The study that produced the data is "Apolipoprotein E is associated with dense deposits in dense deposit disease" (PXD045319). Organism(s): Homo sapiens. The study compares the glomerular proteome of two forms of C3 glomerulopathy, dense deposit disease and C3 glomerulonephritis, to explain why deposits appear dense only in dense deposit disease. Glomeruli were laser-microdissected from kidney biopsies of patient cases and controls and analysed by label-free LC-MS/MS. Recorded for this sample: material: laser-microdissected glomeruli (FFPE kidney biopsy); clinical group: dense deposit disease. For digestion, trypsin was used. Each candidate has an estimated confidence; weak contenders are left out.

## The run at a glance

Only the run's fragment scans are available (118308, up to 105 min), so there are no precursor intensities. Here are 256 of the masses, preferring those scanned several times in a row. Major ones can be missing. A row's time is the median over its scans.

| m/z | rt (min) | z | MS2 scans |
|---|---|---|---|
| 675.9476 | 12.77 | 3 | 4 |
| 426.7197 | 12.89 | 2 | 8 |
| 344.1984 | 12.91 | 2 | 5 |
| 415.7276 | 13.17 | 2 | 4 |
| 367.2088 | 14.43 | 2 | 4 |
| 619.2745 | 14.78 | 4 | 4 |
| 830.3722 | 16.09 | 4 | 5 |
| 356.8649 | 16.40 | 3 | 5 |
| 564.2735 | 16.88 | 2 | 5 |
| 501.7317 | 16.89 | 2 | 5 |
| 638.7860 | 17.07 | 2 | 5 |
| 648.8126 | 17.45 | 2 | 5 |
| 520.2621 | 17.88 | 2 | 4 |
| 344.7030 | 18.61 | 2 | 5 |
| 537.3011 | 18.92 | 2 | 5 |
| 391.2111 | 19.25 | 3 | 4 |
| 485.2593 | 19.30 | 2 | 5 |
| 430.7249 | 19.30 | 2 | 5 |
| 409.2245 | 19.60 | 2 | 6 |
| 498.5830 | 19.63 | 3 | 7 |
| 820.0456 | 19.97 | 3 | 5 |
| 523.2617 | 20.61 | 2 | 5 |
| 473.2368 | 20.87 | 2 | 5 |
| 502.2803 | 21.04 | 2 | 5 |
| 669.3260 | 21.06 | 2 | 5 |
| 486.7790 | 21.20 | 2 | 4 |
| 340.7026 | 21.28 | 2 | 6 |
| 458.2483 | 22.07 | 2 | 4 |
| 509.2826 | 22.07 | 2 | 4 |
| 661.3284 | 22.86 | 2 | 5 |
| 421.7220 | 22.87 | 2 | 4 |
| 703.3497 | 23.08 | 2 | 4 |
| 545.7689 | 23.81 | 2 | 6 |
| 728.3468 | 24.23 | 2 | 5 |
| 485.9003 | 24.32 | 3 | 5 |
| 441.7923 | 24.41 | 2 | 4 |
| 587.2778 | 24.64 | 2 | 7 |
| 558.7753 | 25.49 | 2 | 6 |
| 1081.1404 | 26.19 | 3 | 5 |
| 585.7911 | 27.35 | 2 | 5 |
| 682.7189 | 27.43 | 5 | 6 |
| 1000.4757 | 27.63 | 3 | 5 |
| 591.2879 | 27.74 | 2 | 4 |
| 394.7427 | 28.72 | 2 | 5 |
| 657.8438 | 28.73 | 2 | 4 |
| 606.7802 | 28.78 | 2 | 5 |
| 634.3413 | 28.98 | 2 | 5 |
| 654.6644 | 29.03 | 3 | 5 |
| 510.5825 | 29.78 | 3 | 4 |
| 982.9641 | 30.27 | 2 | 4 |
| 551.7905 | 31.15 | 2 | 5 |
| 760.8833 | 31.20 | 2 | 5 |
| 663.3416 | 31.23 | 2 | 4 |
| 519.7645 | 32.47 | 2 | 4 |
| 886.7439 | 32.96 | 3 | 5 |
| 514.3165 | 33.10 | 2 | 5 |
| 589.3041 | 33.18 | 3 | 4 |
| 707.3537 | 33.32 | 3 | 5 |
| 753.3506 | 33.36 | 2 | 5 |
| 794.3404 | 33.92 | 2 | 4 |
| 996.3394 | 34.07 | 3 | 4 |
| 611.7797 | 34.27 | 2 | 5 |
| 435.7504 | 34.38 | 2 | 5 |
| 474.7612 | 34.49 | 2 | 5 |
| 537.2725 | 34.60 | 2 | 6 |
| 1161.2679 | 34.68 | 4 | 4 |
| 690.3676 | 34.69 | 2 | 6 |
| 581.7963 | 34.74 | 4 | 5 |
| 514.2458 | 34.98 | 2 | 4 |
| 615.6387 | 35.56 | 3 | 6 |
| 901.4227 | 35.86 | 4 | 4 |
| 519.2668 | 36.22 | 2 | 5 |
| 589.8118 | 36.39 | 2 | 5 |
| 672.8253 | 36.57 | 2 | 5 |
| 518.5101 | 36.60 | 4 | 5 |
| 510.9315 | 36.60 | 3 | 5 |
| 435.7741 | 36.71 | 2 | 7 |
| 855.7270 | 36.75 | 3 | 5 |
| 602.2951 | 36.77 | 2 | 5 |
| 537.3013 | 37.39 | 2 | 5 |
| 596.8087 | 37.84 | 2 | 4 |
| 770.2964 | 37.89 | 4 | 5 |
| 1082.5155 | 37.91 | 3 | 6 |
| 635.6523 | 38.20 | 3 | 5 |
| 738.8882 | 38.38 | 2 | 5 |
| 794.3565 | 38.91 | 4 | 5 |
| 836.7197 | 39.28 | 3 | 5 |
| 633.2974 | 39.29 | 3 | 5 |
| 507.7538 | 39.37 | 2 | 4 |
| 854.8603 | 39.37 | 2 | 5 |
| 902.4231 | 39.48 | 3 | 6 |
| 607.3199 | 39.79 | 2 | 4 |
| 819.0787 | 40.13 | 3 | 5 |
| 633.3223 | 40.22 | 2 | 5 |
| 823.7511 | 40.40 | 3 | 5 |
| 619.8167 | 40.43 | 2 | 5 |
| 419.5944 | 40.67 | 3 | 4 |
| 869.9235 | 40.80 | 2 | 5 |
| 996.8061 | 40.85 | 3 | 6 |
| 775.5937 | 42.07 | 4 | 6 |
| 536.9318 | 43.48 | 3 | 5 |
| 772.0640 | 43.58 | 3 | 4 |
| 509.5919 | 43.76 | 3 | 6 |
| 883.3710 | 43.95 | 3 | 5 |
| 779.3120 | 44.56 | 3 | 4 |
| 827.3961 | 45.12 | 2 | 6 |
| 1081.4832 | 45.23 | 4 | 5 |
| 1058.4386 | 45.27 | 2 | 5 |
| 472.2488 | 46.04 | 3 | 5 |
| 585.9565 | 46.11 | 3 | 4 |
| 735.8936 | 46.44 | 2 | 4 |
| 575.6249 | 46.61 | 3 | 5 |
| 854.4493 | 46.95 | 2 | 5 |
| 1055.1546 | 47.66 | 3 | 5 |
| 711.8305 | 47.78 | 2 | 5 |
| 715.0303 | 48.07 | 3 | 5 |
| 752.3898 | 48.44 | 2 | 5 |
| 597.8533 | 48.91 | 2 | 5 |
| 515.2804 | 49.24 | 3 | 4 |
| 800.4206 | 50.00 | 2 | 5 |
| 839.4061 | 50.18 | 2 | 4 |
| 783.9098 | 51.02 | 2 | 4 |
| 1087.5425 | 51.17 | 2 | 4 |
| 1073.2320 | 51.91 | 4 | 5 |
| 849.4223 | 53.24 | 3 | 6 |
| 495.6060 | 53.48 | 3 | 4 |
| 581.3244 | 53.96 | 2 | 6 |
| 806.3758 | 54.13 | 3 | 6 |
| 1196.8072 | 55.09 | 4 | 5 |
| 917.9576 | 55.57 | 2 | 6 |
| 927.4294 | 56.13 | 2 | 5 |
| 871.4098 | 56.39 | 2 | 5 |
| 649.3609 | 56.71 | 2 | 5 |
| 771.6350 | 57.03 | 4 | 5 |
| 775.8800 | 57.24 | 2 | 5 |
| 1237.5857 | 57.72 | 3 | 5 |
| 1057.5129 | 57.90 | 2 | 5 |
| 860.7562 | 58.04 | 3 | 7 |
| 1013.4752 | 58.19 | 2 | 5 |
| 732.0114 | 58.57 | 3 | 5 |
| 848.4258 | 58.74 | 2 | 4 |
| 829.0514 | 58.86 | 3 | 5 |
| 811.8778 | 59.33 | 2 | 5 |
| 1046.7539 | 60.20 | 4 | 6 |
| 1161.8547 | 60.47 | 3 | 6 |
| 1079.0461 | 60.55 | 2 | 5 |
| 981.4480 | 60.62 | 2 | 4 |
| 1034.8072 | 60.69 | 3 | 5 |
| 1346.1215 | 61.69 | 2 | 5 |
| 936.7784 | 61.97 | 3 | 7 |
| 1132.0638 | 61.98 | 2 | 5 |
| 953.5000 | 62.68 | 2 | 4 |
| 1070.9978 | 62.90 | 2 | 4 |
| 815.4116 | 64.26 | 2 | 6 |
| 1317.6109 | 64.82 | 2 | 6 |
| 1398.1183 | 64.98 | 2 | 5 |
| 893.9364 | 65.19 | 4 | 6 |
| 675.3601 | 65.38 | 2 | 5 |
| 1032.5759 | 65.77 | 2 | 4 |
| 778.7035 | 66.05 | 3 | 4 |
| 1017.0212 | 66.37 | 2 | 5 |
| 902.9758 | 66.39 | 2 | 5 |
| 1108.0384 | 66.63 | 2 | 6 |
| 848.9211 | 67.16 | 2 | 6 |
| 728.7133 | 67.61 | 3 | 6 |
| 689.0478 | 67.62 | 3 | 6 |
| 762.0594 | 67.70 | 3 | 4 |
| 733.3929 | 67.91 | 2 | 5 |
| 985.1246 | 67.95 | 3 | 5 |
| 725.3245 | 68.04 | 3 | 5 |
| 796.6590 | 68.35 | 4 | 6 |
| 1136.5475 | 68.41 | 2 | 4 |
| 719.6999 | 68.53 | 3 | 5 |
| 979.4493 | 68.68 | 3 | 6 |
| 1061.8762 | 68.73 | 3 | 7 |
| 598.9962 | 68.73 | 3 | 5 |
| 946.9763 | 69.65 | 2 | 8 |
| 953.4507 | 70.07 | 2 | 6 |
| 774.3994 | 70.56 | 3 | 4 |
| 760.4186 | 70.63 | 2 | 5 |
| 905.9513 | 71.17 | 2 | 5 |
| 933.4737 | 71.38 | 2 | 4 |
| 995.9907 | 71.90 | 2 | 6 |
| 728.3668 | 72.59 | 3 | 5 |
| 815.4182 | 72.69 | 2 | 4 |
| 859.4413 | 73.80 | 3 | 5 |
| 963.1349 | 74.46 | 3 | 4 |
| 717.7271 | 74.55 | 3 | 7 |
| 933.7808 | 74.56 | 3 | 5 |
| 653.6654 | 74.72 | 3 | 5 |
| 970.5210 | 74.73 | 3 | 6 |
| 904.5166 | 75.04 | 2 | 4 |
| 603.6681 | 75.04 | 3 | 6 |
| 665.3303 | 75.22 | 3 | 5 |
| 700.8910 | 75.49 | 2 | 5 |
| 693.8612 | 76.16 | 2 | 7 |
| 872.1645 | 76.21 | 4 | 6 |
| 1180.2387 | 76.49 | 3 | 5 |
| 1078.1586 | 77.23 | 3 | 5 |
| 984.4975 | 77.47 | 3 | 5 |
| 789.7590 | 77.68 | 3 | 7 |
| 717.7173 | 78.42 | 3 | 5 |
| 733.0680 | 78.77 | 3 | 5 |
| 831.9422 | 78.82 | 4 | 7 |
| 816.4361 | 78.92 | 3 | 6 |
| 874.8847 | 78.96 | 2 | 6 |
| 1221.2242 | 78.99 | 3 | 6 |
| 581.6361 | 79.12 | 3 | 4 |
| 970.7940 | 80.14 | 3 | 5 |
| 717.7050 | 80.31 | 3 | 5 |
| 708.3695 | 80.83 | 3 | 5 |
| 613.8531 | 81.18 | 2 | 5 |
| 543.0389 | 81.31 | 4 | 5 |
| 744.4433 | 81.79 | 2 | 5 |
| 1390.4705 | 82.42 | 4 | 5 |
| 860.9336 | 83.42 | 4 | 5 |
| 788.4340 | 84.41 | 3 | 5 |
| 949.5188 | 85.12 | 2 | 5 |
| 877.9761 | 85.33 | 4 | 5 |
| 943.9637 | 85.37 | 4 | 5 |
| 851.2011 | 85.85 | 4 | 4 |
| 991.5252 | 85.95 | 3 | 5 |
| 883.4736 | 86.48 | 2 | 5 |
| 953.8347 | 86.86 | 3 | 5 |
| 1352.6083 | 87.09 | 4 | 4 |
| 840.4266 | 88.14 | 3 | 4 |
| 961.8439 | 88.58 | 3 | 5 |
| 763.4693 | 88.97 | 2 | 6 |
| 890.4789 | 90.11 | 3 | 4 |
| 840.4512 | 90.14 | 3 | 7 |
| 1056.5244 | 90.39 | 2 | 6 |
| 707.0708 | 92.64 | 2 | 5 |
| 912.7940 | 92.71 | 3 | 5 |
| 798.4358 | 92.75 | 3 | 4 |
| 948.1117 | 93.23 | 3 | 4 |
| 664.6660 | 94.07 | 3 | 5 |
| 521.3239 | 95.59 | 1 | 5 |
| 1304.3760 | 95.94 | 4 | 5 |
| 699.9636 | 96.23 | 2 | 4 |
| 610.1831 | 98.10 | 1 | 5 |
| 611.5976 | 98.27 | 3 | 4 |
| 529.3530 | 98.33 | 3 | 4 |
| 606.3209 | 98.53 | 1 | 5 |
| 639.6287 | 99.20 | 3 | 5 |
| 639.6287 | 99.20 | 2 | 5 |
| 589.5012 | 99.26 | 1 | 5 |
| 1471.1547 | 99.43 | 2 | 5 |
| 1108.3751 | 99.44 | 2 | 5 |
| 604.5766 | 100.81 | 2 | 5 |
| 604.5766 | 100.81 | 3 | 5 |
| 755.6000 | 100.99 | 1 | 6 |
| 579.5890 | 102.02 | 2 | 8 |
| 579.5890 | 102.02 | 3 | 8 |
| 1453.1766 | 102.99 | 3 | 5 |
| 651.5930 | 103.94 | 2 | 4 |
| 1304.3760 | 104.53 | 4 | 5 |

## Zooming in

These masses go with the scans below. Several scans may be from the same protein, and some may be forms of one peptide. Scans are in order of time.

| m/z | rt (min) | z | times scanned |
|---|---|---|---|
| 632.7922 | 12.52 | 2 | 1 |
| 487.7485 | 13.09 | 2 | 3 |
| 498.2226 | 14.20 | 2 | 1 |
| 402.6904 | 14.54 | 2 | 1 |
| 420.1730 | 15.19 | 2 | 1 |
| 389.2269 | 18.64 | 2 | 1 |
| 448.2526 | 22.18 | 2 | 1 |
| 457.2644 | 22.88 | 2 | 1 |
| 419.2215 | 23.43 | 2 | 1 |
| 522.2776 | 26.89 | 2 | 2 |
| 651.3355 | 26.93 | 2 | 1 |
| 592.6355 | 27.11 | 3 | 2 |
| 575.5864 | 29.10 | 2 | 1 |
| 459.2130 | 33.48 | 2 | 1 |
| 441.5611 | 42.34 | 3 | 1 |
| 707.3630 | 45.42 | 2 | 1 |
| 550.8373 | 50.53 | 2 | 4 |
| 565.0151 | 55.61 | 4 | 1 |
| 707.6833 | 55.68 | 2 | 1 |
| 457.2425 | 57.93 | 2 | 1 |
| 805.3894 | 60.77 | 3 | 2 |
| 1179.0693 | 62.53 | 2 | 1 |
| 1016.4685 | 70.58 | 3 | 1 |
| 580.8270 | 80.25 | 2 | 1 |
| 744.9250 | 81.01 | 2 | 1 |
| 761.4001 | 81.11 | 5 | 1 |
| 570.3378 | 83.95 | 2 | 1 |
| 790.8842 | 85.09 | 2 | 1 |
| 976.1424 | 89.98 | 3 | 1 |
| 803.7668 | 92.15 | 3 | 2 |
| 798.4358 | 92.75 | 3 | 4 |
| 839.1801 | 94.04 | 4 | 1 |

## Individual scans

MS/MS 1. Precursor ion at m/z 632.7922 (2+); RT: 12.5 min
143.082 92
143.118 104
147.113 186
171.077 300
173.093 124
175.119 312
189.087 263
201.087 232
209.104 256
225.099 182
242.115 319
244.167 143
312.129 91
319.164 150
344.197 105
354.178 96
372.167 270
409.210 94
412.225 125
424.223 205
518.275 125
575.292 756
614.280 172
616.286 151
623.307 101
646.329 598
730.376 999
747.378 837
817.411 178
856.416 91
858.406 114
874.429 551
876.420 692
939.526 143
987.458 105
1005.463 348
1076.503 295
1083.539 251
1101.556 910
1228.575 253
Plausible peptides:
1) STAEETAGSAQGR - secure, 99%
Protein: Laminin subunit beta-2 (LAMB2, P55268)
Interpreted peaks:
175.119 → y1
518.275 → y5
575.292 → y6
646.329 → y7
747.378 → y8
876.420 → y9
1005.463 → y10
1076.503 → y11
189.087 → b2
858.406 → y9-H2O
987.458 → y10-H2O
171.077 → b2-H2O
242.115 → b3-H2O
173.093 → int(TA)
201.087 → int(AE)

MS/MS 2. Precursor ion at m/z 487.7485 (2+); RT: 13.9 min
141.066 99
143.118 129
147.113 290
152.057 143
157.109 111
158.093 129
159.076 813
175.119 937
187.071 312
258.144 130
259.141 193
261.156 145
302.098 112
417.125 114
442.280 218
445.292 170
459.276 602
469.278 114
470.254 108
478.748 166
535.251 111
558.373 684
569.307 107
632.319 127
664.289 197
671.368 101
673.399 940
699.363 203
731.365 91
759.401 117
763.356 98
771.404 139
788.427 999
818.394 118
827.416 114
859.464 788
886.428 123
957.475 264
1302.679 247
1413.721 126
Plausible peptides:
1) DADDLQK(+14.02)R - probable, 90%
Protein: Apolipoprotein E (APOE, P02649)
Interpreted peaks:
175.119 → y1
445.292 → y3
558.373 → y4
673.399 → y5
788.427 → y6
859.464 → y7
187.071 → b2
302.098 → b3
417.125 → b4
157.109 → y1-H2O
158.093 → y1-NH3
771.404 → y6-NH3
159.076 → a2
478.748 → p-H2O^2+

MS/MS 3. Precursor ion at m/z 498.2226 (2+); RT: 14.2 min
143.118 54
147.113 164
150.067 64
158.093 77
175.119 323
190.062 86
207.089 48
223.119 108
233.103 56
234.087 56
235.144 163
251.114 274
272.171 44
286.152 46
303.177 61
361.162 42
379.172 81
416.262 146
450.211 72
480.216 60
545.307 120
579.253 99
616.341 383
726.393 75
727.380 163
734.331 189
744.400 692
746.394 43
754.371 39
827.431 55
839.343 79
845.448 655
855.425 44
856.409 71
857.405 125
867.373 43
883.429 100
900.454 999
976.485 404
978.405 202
Plausible peptides:
1) RMEEMGSR - favoured, 80%
Protein: Apolipoprotein E (APOE, P02649), if the peptide is right
Interpreted peaks:
175.119 → y1
450.211 → y4
579.253 → y5
839.343 → y7
158.093 → y1-NH3

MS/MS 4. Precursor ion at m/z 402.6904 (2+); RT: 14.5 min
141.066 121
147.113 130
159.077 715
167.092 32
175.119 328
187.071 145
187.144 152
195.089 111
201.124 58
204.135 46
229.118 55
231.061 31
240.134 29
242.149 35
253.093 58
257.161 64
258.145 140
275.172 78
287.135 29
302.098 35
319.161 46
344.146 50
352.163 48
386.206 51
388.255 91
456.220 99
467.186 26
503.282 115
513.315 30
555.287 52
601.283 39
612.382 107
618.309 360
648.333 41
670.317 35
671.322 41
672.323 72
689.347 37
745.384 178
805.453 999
Compared with scan 2, this peptide measures about 170.12 Da lighter. The peaks in common include scan 2's b2 and b3. Moved by the same mass: scan 2's y3 to 275.172 (y2 here), y4 to 388.255 (y3 here), y5 to 503.282 (y4 here), y6 to 618.309 (y5 here), y7 to 689.347 (y6 here).
Plausible peptides:
1) DADDLQK - secure, 99%
Protein: Apolipoprotein E (APOE, P02649)
Interpreted peaks:
147.113 → y1
275.172 → y2
388.255 → y3
503.282 → y4
618.309 → y5
689.347 → y6
187.071 → b2
302.098 → b3
257.161 → y2-H2O
258.145 → y2-NH3
601.283 → y5-NH3
672.323 → y6-NH3
159.077 → a2
344.146 → int(DDL)

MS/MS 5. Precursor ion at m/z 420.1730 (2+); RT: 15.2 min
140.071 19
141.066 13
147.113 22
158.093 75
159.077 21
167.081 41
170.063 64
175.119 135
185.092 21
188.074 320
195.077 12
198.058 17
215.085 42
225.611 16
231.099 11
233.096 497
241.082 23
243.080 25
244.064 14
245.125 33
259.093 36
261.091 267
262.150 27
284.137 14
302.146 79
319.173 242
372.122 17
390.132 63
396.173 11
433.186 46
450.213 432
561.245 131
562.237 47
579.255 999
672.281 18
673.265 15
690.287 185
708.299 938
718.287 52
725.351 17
Plausible peptides:
1) MEEMGSR - secure, 99%
Protein: Apolipoprotein E (APOE, P02649)
Interpreted peaks:
175.119 → y1
262.150 → y2
319.173 → y3
450.213 → y4
225.611 → y4^2+
579.255 → y5
708.299 → y6
261.091 → b2
390.132 → b3
158.093 → y1-NH3
245.125 → y2-NH3
302.146 → y3-NH3
433.186 → y4-NH3
561.245 → y5-H2O
690.287 → y6-H2O
243.080 → b2-H2O
372.122 → b3-H2O
233.096 → a2
231.099 → int(EE-CO)
241.082 → int(EE-H2O)
259.093 → int(EE)

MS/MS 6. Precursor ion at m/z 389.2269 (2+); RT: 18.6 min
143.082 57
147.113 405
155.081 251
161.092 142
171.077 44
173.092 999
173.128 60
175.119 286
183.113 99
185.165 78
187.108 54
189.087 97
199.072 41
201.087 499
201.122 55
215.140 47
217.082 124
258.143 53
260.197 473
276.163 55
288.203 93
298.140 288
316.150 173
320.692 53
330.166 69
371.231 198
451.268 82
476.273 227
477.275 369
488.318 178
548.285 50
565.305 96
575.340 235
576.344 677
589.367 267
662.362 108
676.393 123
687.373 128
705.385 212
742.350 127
Plausible peptides:
1) TSTVLTR - favoured, 80%
Protein: PDZ and LIM domain protein 7 (PDLIM7, Q9NR12), if the peptide is right
Interpreted peaks:
175.119 → y1
276.163 → y2
488.318 → y4
589.367 → y5
676.393 → y6
189.087 → b2
171.077 → b2-H2O
161.092 → a2

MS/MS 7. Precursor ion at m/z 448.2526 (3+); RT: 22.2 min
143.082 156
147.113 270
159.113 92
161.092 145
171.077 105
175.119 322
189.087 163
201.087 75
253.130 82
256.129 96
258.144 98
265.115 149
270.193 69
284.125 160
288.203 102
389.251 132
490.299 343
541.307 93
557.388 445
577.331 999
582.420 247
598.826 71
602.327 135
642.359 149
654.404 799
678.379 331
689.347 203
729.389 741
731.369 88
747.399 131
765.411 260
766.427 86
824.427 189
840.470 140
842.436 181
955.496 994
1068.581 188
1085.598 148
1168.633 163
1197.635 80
Relative to scan 4, the neutral mass is about 538.37 Da heavier. Shared peaks include scan 4's y1 and y6. Shifted by that mass: that scan's b3 to 840.470 (b7 here).
Plausible peptides:
1) RLLRDADDLQK - secure, 99%
Protein: Apolipoprotein E (APOE, P02649)
Interpreted peaks:
147.113 → y1
689.347 → y6
270.193 → b2
654.404 → b5
840.470 → b7
955.496 → b8
1068.581 → b9
598.826 → b10^2+
258.144 → y2-NH3
1168.633 → y10-H2O

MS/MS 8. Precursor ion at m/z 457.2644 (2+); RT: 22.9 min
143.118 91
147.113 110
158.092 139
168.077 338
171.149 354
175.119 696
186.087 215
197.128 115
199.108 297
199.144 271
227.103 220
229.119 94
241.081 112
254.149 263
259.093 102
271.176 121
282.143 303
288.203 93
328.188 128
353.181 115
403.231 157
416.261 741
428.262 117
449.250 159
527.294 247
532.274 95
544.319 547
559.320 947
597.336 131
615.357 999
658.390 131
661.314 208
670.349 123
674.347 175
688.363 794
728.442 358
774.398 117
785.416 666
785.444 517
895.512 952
Plausible peptides:
1) QGIAQGAIR - secure, 99%
Protein: Laminin subunit beta-2 (LAMB2, P55268)
Interpreted peaks:
175.119 → y1
288.203 → y2
416.261 → y4
544.319 → y5
615.357 → y6
728.442 → y7
186.087 → b2
527.294 → y5-NH3
168.077 → b2-H2O
282.143 → b3-NH3
353.181 → b4-NH3
158.092 → a2
271.176 → a3

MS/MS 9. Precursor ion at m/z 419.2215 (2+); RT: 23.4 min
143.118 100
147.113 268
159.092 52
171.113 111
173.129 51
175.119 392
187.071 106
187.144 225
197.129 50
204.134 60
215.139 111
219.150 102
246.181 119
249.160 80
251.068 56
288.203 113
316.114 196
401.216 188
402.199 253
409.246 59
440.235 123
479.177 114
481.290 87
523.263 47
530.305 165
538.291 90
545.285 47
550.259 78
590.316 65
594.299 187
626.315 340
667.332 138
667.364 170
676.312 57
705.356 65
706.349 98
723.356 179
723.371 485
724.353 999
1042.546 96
Plausible peptides: no peptide assigned

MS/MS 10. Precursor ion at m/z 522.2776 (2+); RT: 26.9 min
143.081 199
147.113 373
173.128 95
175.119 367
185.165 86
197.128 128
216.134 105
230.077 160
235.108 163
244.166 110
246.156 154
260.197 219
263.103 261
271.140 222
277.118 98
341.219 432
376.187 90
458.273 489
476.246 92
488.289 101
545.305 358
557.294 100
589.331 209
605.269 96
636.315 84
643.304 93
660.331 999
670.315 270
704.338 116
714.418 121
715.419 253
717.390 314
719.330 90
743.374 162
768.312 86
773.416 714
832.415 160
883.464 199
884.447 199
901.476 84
Plausible peptides:
1) AAQLDGLEAR - secure, 99%
Protein: Laminin subunit beta-2 (LAMB2, P55268)
Interpreted peaks:
175.119 → y1
246.156 → y2
545.305 → y5
660.331 → y6
773.416 → y7
901.476 → y8
143.081 → b2
271.140 → b3
643.304 → y6-NH3
883.464 → y8-H2O
884.447 → y8-NH3

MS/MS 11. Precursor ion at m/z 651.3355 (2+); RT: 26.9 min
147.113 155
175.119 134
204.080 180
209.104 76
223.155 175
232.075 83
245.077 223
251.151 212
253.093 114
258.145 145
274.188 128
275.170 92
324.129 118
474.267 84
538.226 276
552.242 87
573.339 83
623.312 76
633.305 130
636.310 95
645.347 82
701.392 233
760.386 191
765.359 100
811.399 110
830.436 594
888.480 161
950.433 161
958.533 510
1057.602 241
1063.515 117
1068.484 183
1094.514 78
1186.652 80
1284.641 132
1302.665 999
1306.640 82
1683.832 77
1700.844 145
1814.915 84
Plausible peptides:
1) DEVKEQVAEVR - secure, 99%
Protein: Apolipoprotein E (APOE, P02649)
Interpreted peaks:
175.119 → y1
274.188 → y2
474.267 → y4
573.339 → y5
701.392 → y6
830.436 → y7
958.533 → y8
1057.602 → y9
1186.652 → y10
245.077 → b2

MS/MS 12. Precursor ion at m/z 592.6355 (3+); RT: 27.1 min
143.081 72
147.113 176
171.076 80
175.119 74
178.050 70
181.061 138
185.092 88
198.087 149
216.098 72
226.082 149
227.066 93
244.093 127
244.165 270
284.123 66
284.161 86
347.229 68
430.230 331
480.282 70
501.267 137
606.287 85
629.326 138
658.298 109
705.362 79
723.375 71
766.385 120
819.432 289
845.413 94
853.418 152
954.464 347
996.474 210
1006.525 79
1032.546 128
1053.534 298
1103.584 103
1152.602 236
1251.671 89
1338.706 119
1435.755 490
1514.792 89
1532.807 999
Plausible peptides:
1) QDPPSVVVTSHQAPGEK - secure, 99%
Protein: Zinc-alpha-2-glycoprotein (AZGP1, P25311)
Interpreted peaks:
147.113 → y1
430.230 → y4
501.267 → y5
629.326 → y6
766.385 → y7
853.418 → y8
954.464 → y9
1053.534 → y10
1152.602 → y11
1251.671 → y12
1338.706 → y13
1435.755 → y14
1532.807 → y15
244.093 → b2
723.375 → b7
1514.792 → y15-H2O
226.082 → b2-H2O
227.066 → b2-NH3
606.287 → b6-H2O
705.362 → b7-H2O
216.098 → a2
185.092 → int(PS)
284.123 → int(PGE)
284.161 → int(PSV)
480.282 → int(PPSVV)

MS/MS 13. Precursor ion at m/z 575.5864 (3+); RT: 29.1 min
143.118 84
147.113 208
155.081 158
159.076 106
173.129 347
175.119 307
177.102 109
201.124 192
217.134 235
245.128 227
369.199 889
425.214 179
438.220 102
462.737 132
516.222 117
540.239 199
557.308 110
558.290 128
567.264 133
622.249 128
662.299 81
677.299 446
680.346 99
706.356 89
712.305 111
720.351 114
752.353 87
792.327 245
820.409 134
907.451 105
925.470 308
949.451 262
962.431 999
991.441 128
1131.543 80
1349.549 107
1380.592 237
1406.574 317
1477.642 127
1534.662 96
Plausible peptides:
1) FGPGSC(+57.02)R(+0.98)GLDHDYSR - probable, 90%
Protein: Keratin, type I cytoskeletal 27 (KRT27, Q7Z3Y8) (or a close relative), a common contaminant
Interpreted peaks:
175.119 → y1
425.214 → y3
540.239 → y4
677.299 → y5
792.327 → y6
962.431 → y8
712.305 → y12^2+
1349.549 → y11-NH3
1406.574 → y12-NH3
177.102 → a2
155.081 → int(GP)

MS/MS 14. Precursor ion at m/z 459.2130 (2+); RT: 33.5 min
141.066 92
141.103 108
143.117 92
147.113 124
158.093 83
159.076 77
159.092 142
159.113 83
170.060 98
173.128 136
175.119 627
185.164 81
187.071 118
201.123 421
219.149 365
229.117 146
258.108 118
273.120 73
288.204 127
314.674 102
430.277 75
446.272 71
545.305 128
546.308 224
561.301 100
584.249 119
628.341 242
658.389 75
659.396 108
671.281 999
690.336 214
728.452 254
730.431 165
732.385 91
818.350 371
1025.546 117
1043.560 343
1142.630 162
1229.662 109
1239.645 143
Plausible peptides:
1) VFSYMDR - probable, 90%
Protein: Antigen peptide transporter 2 (TAP2, Q03519)
Interpreted peaks:
175.119 → y1
584.249 → y4
671.281 → y5
818.350 → y6
158.093 → y1-NH3
273.120 → y2-NH3
219.149 → a2

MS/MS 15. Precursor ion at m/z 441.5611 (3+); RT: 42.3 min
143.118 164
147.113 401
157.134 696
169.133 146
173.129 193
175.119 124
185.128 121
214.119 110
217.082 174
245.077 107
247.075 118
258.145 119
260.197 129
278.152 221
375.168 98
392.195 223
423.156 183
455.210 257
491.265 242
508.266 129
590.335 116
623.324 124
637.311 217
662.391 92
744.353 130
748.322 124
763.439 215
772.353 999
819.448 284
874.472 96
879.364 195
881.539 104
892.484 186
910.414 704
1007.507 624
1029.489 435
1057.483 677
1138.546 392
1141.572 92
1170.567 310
Plausible peptides:
1) ALMDETMK(+14.02)ELK - favoured, 75%
2) ALMDETMKE(+14.02)LK - outside chance, 10%
Protein: Apolipoprotein E (APOE, P02649)
Interpreted peaks (best match):
147.113 → y1
260.197 → y2
662.391 → y5
763.439 → y6
892.484 → y7
1007.507 → y8
1138.546 → y9
185.128 → b2
874.472 → y7-H2O
157.134 → a2

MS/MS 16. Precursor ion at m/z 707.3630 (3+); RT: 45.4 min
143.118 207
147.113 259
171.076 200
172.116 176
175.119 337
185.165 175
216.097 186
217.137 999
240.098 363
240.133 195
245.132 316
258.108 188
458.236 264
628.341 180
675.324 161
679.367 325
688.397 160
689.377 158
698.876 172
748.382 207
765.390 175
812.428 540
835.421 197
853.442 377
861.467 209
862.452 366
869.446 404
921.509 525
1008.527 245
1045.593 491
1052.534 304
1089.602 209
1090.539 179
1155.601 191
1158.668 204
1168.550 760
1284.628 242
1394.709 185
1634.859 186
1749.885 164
Plausible peptides:
1) EQLDSSNSTIAILQTEKDK - probable, 90%
Protein: General vesicular transport factor p115 (USO1, O60763)
Interpreted peaks:
147.113 → y1
748.382 → y6
861.467 → y7
1045.593 → y9
1158.668 → y10
1634.859 → y15
1749.885 → y16
258.108 → b2
240.098 → b2-H2O

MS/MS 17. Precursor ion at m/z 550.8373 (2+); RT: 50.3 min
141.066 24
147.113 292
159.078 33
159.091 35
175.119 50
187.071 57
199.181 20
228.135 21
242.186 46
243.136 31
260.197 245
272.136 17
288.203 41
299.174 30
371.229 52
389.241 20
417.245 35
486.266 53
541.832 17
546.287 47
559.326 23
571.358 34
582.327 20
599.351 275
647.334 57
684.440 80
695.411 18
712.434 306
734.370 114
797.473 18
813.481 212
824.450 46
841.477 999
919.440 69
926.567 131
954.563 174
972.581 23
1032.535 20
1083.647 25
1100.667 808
Plausible peptides:
1) TLDRLLELK - secure, 99%
Protein: Vasorin (VASN, Q6EMK4)
Interpreted peaks:
147.113 → y1
260.197 → y2
389.241 → y3
486.266 → b4
599.351 → b5
712.434 → b6
841.477 → b7
954.563 → b8
242.186 → y2-H2O
371.229 → y3-H2O
582.327 → b5-NH3
695.411 → b6-NH3
824.450 → b7-NH3
571.358 → a5
684.440 → a6
813.481 → a7
926.567 → a8
541.832 → p-H2O^2+
1100.667 → p
243.136 → int(LE)
272.136 → int(DR)

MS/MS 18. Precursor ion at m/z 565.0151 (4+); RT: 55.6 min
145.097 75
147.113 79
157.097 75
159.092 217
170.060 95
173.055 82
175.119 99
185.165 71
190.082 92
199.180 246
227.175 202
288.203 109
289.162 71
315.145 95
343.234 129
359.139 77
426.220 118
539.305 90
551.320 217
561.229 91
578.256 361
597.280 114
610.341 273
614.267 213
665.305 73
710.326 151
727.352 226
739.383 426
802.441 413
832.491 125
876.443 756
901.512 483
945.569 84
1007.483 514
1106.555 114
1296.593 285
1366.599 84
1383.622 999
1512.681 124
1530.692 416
Plausible peptides:
1) WQQGNIFSCSVMHEALHNR - secure, 99%
Protein: Immunoglobulin heavy constant gamma 3 (IGHG3, P01860)
Interpreted peaks:
175.119 → y1
289.162 → y2
426.220 → y3
539.305 → y4
610.341 → y5
739.383 → y6
876.443 → y7
1007.483 → y8
1106.555 → y9
1296.593 → y11
1383.622 → y12
1530.692 → y13
315.145 → b2
614.267 → b5
727.352 → b6
1366.599 → y12-NH3
1512.681 → y13-H2O
710.326 → b6-NH3
159.092 → imm. W

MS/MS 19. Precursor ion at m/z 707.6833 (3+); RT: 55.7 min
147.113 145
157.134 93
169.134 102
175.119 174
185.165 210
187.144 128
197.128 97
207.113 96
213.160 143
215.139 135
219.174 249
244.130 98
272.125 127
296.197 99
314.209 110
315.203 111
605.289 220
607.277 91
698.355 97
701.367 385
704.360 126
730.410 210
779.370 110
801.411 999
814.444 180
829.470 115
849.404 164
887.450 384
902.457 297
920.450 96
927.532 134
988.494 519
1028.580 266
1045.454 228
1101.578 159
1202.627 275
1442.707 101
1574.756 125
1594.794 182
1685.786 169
Plausible peptides:
1) AYK(+27.99)SELEEQLTPVAEETR - outside chance, 30%
2) (+27.99)-AYKSELEEQLTPVAEETR - outside chance, 5%
Protein: Apolipoprotein E (APOE, P02649), if the peptide is right
Interpreted peaks (best match):
175.119 → y1
605.289 → y5
704.360 → y6
801.411 → y7
902.457 → y8
607.277 → b5
849.404 → b7
207.113 → a2

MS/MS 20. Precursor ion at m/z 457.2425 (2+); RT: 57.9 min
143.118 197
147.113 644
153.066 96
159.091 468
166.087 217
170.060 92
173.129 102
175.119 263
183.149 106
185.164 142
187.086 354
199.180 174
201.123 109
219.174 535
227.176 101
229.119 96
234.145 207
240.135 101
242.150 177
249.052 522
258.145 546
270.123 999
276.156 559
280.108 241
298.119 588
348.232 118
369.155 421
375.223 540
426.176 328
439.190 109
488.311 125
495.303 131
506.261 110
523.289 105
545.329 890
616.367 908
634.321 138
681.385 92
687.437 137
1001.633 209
Plausible peptides:
1) (-17.03)-QWAGLVEK - secure, 99%
Protein: Apolipoprotein E (APOE, P02649)
Interpreted peaks:
147.113 → y1
276.156 → y2
375.223 → y3
488.311 → y4
545.329 → y5
616.367 → y6
298.119 → b2
369.155 → b3
426.176 → b4
258.145 → y2-H2O
280.108 → b2-H2O
270.123 → a2
201.123 → int(VE-CO)
229.119 → int(VE)
242.150 → int(AGL)
159.091 → imm. W

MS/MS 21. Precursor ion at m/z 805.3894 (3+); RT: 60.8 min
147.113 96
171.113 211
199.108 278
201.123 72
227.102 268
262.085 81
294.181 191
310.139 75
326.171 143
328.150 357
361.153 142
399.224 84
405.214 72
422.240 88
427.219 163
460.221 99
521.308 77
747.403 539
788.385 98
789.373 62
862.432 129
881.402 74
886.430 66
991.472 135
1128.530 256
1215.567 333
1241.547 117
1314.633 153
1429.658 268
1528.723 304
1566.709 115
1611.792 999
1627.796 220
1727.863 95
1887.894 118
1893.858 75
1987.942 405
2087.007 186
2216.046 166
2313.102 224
Plausible peptides:
1) TPEVTC(+57.02)VVVDVSHEDPEVQFK - secure, 99%
Protein: Immunoglobulin heavy constant gamma 3 (IGHG3, P01860)
Interpreted peaks:
147.113 → y1
294.181 → y2
422.240 → y3
521.308 → y4
747.403 → y6
862.432 → y7
991.472 → y8
1128.530 → y9
1215.567 → y10
1314.633 → y11
1429.658 → y12
1528.723 → y13
1627.796 → y14
1987.942 → y17
2087.007 → y18
2216.046 → y19
2313.102 → y20
199.108 → b2
328.150 → b3
427.219 → b4
886.430 → b8
1893.858 → b17
405.214 → y3-NH3
310.139 → b3-H2O
171.113 → a2
399.224 → a4
201.123 → int(VT)
227.102 → int(PE)
262.085 → int(TC(+57.02))
326.171 → int(PEV)
361.153 → int(VTC(+57.02))
460.221 → int(VTC(+57.02)V)

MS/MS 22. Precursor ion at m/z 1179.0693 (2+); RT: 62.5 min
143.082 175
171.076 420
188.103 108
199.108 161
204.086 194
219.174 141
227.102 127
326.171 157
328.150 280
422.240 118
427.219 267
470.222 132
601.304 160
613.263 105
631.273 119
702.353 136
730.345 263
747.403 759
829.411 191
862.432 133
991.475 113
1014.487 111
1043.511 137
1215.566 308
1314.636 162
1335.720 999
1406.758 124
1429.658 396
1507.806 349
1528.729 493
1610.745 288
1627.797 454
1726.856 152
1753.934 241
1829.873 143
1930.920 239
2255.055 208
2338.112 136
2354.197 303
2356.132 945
Against scan 21, this peptide measures about 57.02 Da lighter. Shared peaks include that scan's y6, y7, y8, y10, y11, y12, y13 and y14. Shifted by that mass: that scan's b8 to 829.411, y17 to 1930.920.
Plausible peptides:
1) TPEVTCVVVDVSHEDPEVQFK - secure, 99%
Protein: Immunoglobulin heavy constant gamma 3 (IGHG3, P01860)
Interpreted peaks:
422.240 → y3
747.403 → y6
862.432 → y7
991.475 → y8
1215.566 → y10
1314.636 → y11
1429.658 → y12
1528.729 → y13
1627.797 → y14
1726.856 → y15
1829.873 → y16
1930.920 → y17
199.108 → b2
328.150 → b3
427.219 → b4
631.273 → b6
730.345 → b7
829.411 → b8
1043.511 → b10
1610.745 → b15
613.263 → b6-H2O
702.353 → a7
227.102 → int(PE)
326.171 → int(PEV)

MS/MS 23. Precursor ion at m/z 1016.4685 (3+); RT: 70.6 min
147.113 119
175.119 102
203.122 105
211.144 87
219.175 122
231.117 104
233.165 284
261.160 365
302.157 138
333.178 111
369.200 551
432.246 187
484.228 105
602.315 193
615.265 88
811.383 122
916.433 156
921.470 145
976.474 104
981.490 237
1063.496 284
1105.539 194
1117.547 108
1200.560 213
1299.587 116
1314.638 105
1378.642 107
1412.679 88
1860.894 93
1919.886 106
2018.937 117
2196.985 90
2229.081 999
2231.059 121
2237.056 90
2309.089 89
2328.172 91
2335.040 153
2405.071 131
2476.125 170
Plausible peptides:
1) VMAAAQAAHADDFIQEMEHGIYTDVGEK - secure, 99%
Protein: Antigen peptide transporter 2 (TAP2, Q03519)
Interpreted peaks:
147.113 → y1
333.178 → y3
432.246 → y4
811.383 → y7
981.490 → y9
1378.642 → y12
2196.985 → y19
2405.071 → y21
2476.125 → y22
231.117 → b2
302.157 → b3
1299.587 → b13
1412.679 → b14
1200.560 → b22^2+
203.122 → a2

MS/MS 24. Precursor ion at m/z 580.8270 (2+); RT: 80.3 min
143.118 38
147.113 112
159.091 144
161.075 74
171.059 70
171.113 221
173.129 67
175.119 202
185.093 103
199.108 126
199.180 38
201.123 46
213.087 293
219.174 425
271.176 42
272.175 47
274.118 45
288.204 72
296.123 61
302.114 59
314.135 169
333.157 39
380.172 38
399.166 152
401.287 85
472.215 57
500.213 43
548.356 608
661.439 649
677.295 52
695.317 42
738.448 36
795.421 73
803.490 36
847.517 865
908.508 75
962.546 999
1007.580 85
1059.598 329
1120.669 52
Plausible peptides:
1) TPDWIFLLR - secure, 99%
Protein: Clathrin heavy chain 1 (CLTC, Q00610) (or a close relative)
Interpreted peaks:
175.119 → y1
288.204 → y2
401.287 → y3
548.356 → y4
661.439 → y5
847.517 → y6
962.546 → y7
1059.598 → y8
199.108 → b2
314.135 → b3
500.213 → b4
271.176 → y2-NH3
296.123 → b3-H2O
171.113 → a2
472.215 → a4
185.093 → int(PD-CO)
213.087 → int(PD)
274.118 → int(DW-CO)
302.114 → int(DW)
399.166 → int(PDW)
159.091 → imm. W

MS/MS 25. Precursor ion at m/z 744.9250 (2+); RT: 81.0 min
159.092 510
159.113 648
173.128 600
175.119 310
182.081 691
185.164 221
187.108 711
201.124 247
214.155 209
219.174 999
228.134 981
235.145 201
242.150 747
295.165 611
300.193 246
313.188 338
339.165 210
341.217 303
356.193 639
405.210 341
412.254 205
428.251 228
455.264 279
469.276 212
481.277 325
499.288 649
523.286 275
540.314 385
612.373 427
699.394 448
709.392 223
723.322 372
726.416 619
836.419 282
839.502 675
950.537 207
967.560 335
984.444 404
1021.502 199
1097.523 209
Plausible peptides:
1) SVLQAINLQVQIY - secure, 99%
Protein: Laminin subunit beta-2 (LAMB2, P55268)
Interpreted peaks:
182.081 → y1
295.165 → y2
187.108 → b2
300.193 → b3
428.251 → b4
499.288 → b5
612.373 → b6
726.416 → b7
839.502 → b8
967.560 → b9
481.277 → b5-H2O
709.392 → b7-NH3
950.537 → b9-NH3
159.113 → a2
313.188 → int(LQA)
341.217 → int(VLQ)
356.193 → int(NLQ)
412.254 → int(VLQA)
455.264 → int(NLQV)
469.276 → int(INLQ)

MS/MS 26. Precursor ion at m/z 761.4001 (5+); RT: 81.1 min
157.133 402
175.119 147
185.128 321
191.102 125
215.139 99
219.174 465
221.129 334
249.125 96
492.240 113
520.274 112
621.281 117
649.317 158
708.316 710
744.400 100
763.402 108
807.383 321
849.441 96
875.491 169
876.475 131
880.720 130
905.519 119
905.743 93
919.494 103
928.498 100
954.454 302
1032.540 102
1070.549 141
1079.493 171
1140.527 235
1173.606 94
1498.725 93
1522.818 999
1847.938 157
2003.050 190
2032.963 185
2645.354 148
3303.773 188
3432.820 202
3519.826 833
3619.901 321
Plausible peptides:
1) ALVSELSEHLRDPLTSLSHTELEAAEVILEHAHR - uncertain, 60%
Protein: F-BAR and double SH3 domains protein 1 (FCHSD1, Q86WN1), if the peptide is right
Interpreted peaks:
175.119 → y1
520.274 → y4
649.317 → y5
875.491 → y7
744.400 → y13^2+
185.128 → b2
157.133 → a2
Probably mixed in: TFPGFFSPM(+15.99)LGEFVSETESR (3+, m/z 761.02): b2 249.125, y4 492.240, y5 621.281, y6 708.316, y7 807.383, y8 954.454

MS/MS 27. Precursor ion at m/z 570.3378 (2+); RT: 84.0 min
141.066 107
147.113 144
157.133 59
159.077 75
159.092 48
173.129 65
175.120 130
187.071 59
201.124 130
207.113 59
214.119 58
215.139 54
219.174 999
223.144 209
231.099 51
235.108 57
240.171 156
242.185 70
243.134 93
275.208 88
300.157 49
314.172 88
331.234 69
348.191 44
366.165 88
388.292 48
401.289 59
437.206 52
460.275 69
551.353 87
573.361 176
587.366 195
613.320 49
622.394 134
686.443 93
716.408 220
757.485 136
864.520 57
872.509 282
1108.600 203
Plausible peptides:
1) (+26.02)-QLDALLEALK - favoured, 80%
Protein: Laminin subunit beta-2 (LAMB2, P55268), if the peptide is right
Interpreted peaks:
147.113 → y1
331.234 → y3
460.275 → y4
573.361 → y5
686.443 → y6
757.485 → y7
872.509 → y8
242.185 → y2-H2O
366.165 → b3-NH3
437.206 → b4-NH3
240.171 → a2
300.157 → int(LDA)
314.172 → int(LEA)

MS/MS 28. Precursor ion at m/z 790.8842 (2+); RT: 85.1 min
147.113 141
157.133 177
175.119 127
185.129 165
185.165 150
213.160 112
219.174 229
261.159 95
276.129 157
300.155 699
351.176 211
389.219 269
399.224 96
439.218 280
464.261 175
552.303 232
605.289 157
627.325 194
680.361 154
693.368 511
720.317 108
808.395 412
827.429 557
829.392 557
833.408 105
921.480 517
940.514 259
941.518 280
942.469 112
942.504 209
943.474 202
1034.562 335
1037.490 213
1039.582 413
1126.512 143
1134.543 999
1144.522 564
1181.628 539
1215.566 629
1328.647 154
Plausible peptides:
1) ALDFPGFLDMMAPR - secure, 99%
Protein: F-BAR and double SH3 domains protein 1 (FCHSD1, Q86WN1)
Interpreted peaks:
175.119 → y1
605.289 → y5
720.317 → y6
833.408 → y7
1037.490 → y9
1134.543 → y10
185.129 → b2
300.155 → b3
157.133 → a2
Probably mixed in: VNHLYSDLSDALVIFQLYEK (3+, m/z 789.75): y1 147.113, b3 351.176, y3 439.218, b4 464.261, y4 552.303, b5 627.325, y5 680.361, y6 827.429, y7 940.514, b8 942.469, y8 1039.582, b10 1144.522, b11 1215.566, b12 1328.647

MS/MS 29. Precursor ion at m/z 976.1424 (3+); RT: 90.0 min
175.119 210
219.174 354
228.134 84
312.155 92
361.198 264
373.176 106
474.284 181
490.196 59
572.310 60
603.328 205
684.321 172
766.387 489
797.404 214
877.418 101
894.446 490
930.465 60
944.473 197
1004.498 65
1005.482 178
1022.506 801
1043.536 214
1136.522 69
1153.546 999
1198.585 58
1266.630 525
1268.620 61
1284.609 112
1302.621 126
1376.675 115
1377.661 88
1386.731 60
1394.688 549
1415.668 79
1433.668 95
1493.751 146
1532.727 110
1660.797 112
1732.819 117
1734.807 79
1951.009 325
Plausible peptides:
1) DKEPDVLFVGDSMVQLMQQYEIWR - secure, 99%
Protein: Platelet-activating factor acetylhydrolase IB subunit alpha2 (PAFAH1B2, P68402)
Interpreted peaks:
175.119 → y1
361.198 → y2
474.284 → y3
603.328 → y4
766.387 → y5
894.446 → y6
1022.506 → y7
1153.546 → y8
1266.630 → y9
1394.688 → y10
1493.751 → y11
373.176 → b3
684.321 → b6
797.404 → b7
944.473 → b8
1043.536 → b9
1302.621 → b12
1433.668 → b13
1532.727 → b14
1660.797 → b15
877.418 → y6-NH3
1004.498 → y7-H2O
1005.482 → y7-NH3
1136.522 → y8-NH3
1377.661 → y10-NH3
1268.620 → y21-H2O^2+
1284.609 → b12-H2O
228.134 → int(VQ)
312.155 → int(PDV)
572.310 → int(PDVLF)

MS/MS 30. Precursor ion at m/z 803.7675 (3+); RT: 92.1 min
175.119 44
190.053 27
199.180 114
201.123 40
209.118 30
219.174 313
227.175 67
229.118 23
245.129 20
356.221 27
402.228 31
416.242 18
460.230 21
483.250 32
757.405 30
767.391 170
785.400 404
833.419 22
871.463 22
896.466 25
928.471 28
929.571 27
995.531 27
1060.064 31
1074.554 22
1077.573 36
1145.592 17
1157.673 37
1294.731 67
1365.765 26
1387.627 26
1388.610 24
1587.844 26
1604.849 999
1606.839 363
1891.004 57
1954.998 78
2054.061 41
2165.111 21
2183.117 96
Plausible peptides:
1) LLEVVDDM(+15.99)LAHDIAQLMVLVR - probable, 90%
Protein: EH domain-containing protein 3 (EHD3, Q9NZN3)
Interpreted peaks:
175.119 → y1
929.571 → y8
1157.673 → y10
1294.731 → y11
1365.765 → y12
928.471 → y16^2+
1954.998 → y17
2054.061 → y18
2183.117 → y19
227.175 → b2
356.221 → b3
1891.004 → y17-CH4SO
2165.111 → y19-H2O
767.391 → b14-H2O^2+
199.180 → a2

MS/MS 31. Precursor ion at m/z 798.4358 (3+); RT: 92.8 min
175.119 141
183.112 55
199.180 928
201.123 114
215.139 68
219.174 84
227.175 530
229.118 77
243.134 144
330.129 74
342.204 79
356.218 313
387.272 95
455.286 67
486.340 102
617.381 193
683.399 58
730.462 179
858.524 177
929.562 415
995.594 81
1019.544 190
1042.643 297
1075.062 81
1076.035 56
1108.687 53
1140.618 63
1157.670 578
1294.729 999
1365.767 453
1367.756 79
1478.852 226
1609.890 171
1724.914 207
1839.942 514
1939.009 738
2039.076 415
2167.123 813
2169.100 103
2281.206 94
Relative to scan 30, this peptide measures about 16.00 Da lighter. The peaks in common include scan 30's b2, b3, y1, y8, y10, y11 and y12. Moved by the same mass: that scan's y17 to 1939.009, y19 to 2167.123.
Plausible peptides:
1) LLEVVDDMLAHDIAQLMVLVR - secure, 99%
Protein: EH domain-containing protein 3 (EHD3, Q9NZN3)
Interpreted peaks:
175.119 → y1
387.272 → y3
486.340 → y4
617.381 → y5
730.462 → y6
858.524 → y7
929.562 → y8
1042.643 → y9
1157.670 → y10
1294.729 → y11
1365.767 → y12
1478.852 → y13
1609.890 → y14
1724.914 → y15
1839.942 → y16
1939.009 → y17
1019.544 → y18^2+
2167.123 → y19
227.175 → b2
356.218 → b3
455.286 → b4
1075.062 → y19-H2O^2+
199.180 → a2
201.123 → int(EV-CO)
215.139 → int(LE-CO)
229.118 → int(EV)
243.134 → int(LE)
330.129 → int(VDD)
342.204 → int(LEV)

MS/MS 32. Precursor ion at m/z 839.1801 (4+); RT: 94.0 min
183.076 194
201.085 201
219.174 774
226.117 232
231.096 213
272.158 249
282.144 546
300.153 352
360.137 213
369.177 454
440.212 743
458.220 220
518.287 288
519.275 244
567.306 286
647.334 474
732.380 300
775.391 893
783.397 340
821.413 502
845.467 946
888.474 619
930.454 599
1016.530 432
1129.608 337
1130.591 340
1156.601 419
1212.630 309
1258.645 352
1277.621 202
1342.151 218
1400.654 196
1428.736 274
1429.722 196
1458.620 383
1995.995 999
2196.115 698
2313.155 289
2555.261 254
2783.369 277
Plausible peptides:
1) (+42.01)-ASVSALTEELDSITSELHAVEIQIQELTER - probable, 90%
Protein: ATP-dependent DNA helicase Q1 (RECQL, P46063)
Interpreted peaks:
518.287 → y4
647.334 → y5
775.391 → y6
888.474 → y7
1016.530 → y8
1129.608 → y9
1258.645 → y10
1428.736 → y12
1995.995 → y17
2196.115 → y19
1212.630 → y21^2+
2783.369 → y24
201.085 → b2
300.153 → b3
458.220 → b5
930.454 → b9
183.076 → b2-H2O
282.144 → b3-H2O
369.177 → b4-H2O
440.212 → b5-H2O
783.397 → b8-H2O
272.158 → a3
231.096 → int(TE)
360.137 → int(TEE)

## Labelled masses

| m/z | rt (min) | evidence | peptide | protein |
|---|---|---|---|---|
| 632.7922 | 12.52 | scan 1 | STAEETAGSAQGR | LAMB2 |
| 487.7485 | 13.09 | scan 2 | DADDLQK(+14.02)R | APOE |
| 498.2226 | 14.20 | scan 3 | RMEEMGSR (uncertain) | APOE, if the peptide is right |
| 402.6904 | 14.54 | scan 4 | DADDLQK | APOE |
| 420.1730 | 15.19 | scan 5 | MEEMGSR | APOE |
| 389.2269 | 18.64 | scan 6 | TSTVLTR (uncertain) | PDLIM7, if the peptide is right |
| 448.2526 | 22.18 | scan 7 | RLLRDADDLQK | APOE |
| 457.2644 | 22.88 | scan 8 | QGIAQGAIR | LAMB2 |
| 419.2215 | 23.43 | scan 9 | no label | - |
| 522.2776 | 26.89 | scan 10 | AAQLDGLEAR | LAMB2 |
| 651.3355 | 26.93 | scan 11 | DEVKEQVAEVR | APOE |
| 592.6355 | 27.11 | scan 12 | QDPPSVVVTSHQAPGEK | AZGP1 |
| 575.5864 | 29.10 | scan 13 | FGPGSC(+57.02)R(+0.98)GLDHDYSR | KRT27 (or a close relative), a contaminant |
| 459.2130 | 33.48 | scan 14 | VFSYMDR | TAP2 |
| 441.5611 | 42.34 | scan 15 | ALMDETMK(+14.02)ELK (site uncertain) | APOE |
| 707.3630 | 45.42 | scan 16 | EQLDSSNSTIAILQTEKDK | USO1 |
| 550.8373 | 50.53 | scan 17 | TLDRLLELK | VASN |
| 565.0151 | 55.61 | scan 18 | WQQGNIFSCSVMHEALHNR | IGHG3 |
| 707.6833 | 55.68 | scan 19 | AYK(+27.99)SELEEQLTPVAEETR (only a guess) | APOE, if the peptide is right |
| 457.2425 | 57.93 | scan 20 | (-17.03)-QWAGLVEK | APOE |
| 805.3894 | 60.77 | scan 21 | TPEVTC(+57.02)VVVDVSHEDPEVQFK | IGHG3 |
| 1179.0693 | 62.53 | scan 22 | TPEVTCVVVDVSHEDPEVQFK | IGHG3 |
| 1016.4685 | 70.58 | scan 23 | VMAAAQAAHADDFIQEMEHGIYTDVGEK | TAP2 |
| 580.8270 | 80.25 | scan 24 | TPDWIFLLR | CLTC (or a close relative) |
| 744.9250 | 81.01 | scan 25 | SVLQAINLQVQIY | LAMB2 |
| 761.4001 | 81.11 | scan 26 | ALVSELSEHLRDPLTSLSHTELEAAEVILEHAHR (uncertain) | FCHSD1, if the peptide is right |
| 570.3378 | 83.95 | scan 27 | (+26.02)-QLDALLEALK (uncertain) | LAMB2, if the peptide is right |
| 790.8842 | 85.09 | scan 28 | ALDFPGFLDMMAPR | FCHSD1 |
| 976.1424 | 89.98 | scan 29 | DKEPDVLFVGDSMVQLMQQYEIWR | PAFAH1B2 |
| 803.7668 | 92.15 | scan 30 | LLEVVDDM(+15.99)LAHDIAQLMVLVR | EHD3 |
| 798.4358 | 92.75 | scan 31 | LLEVVDDMLAHDIAQLMVLVR | EHD3 |
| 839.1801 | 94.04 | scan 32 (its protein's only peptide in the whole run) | (+42.01)-ASVSALTEELDSITSELHAVEIQIQELTER | RECQL (rests on one peptide) |

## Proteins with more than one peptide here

- Scans 1, 8, 10 and 25: 4 peptides of Laminin subunit beta-2 (LAMB2, P55268). These scans cover residues 1618-1626, 1682-1694, 1770-1779 and 1782-1794 of its 1798 residues. Scan 27 may belong here too.
- Scans 2, 4, 5, 7, 11, 15 and 20: 7 peptides of Apolipoprotein E (APOE, P02649). These scans cover residues 80-90, 165-176, 236-242, 248-258 and 293-300 of its 317 residues. Scans 3 and 19 may belong here too.
- Scans 14 and 23: 2 peptides of Antigen peptide transporter 2 (TAP2, Q03519). These scans cover residues 443-449 and 576-603 of its 686 residues.
- Scans 18, 21 and 22: 2 peptides of Immunoglobulin heavy constant gamma 3 (IGHG3, P01860). These scans cover residues 186-206 and 347-365 of its 446 residues.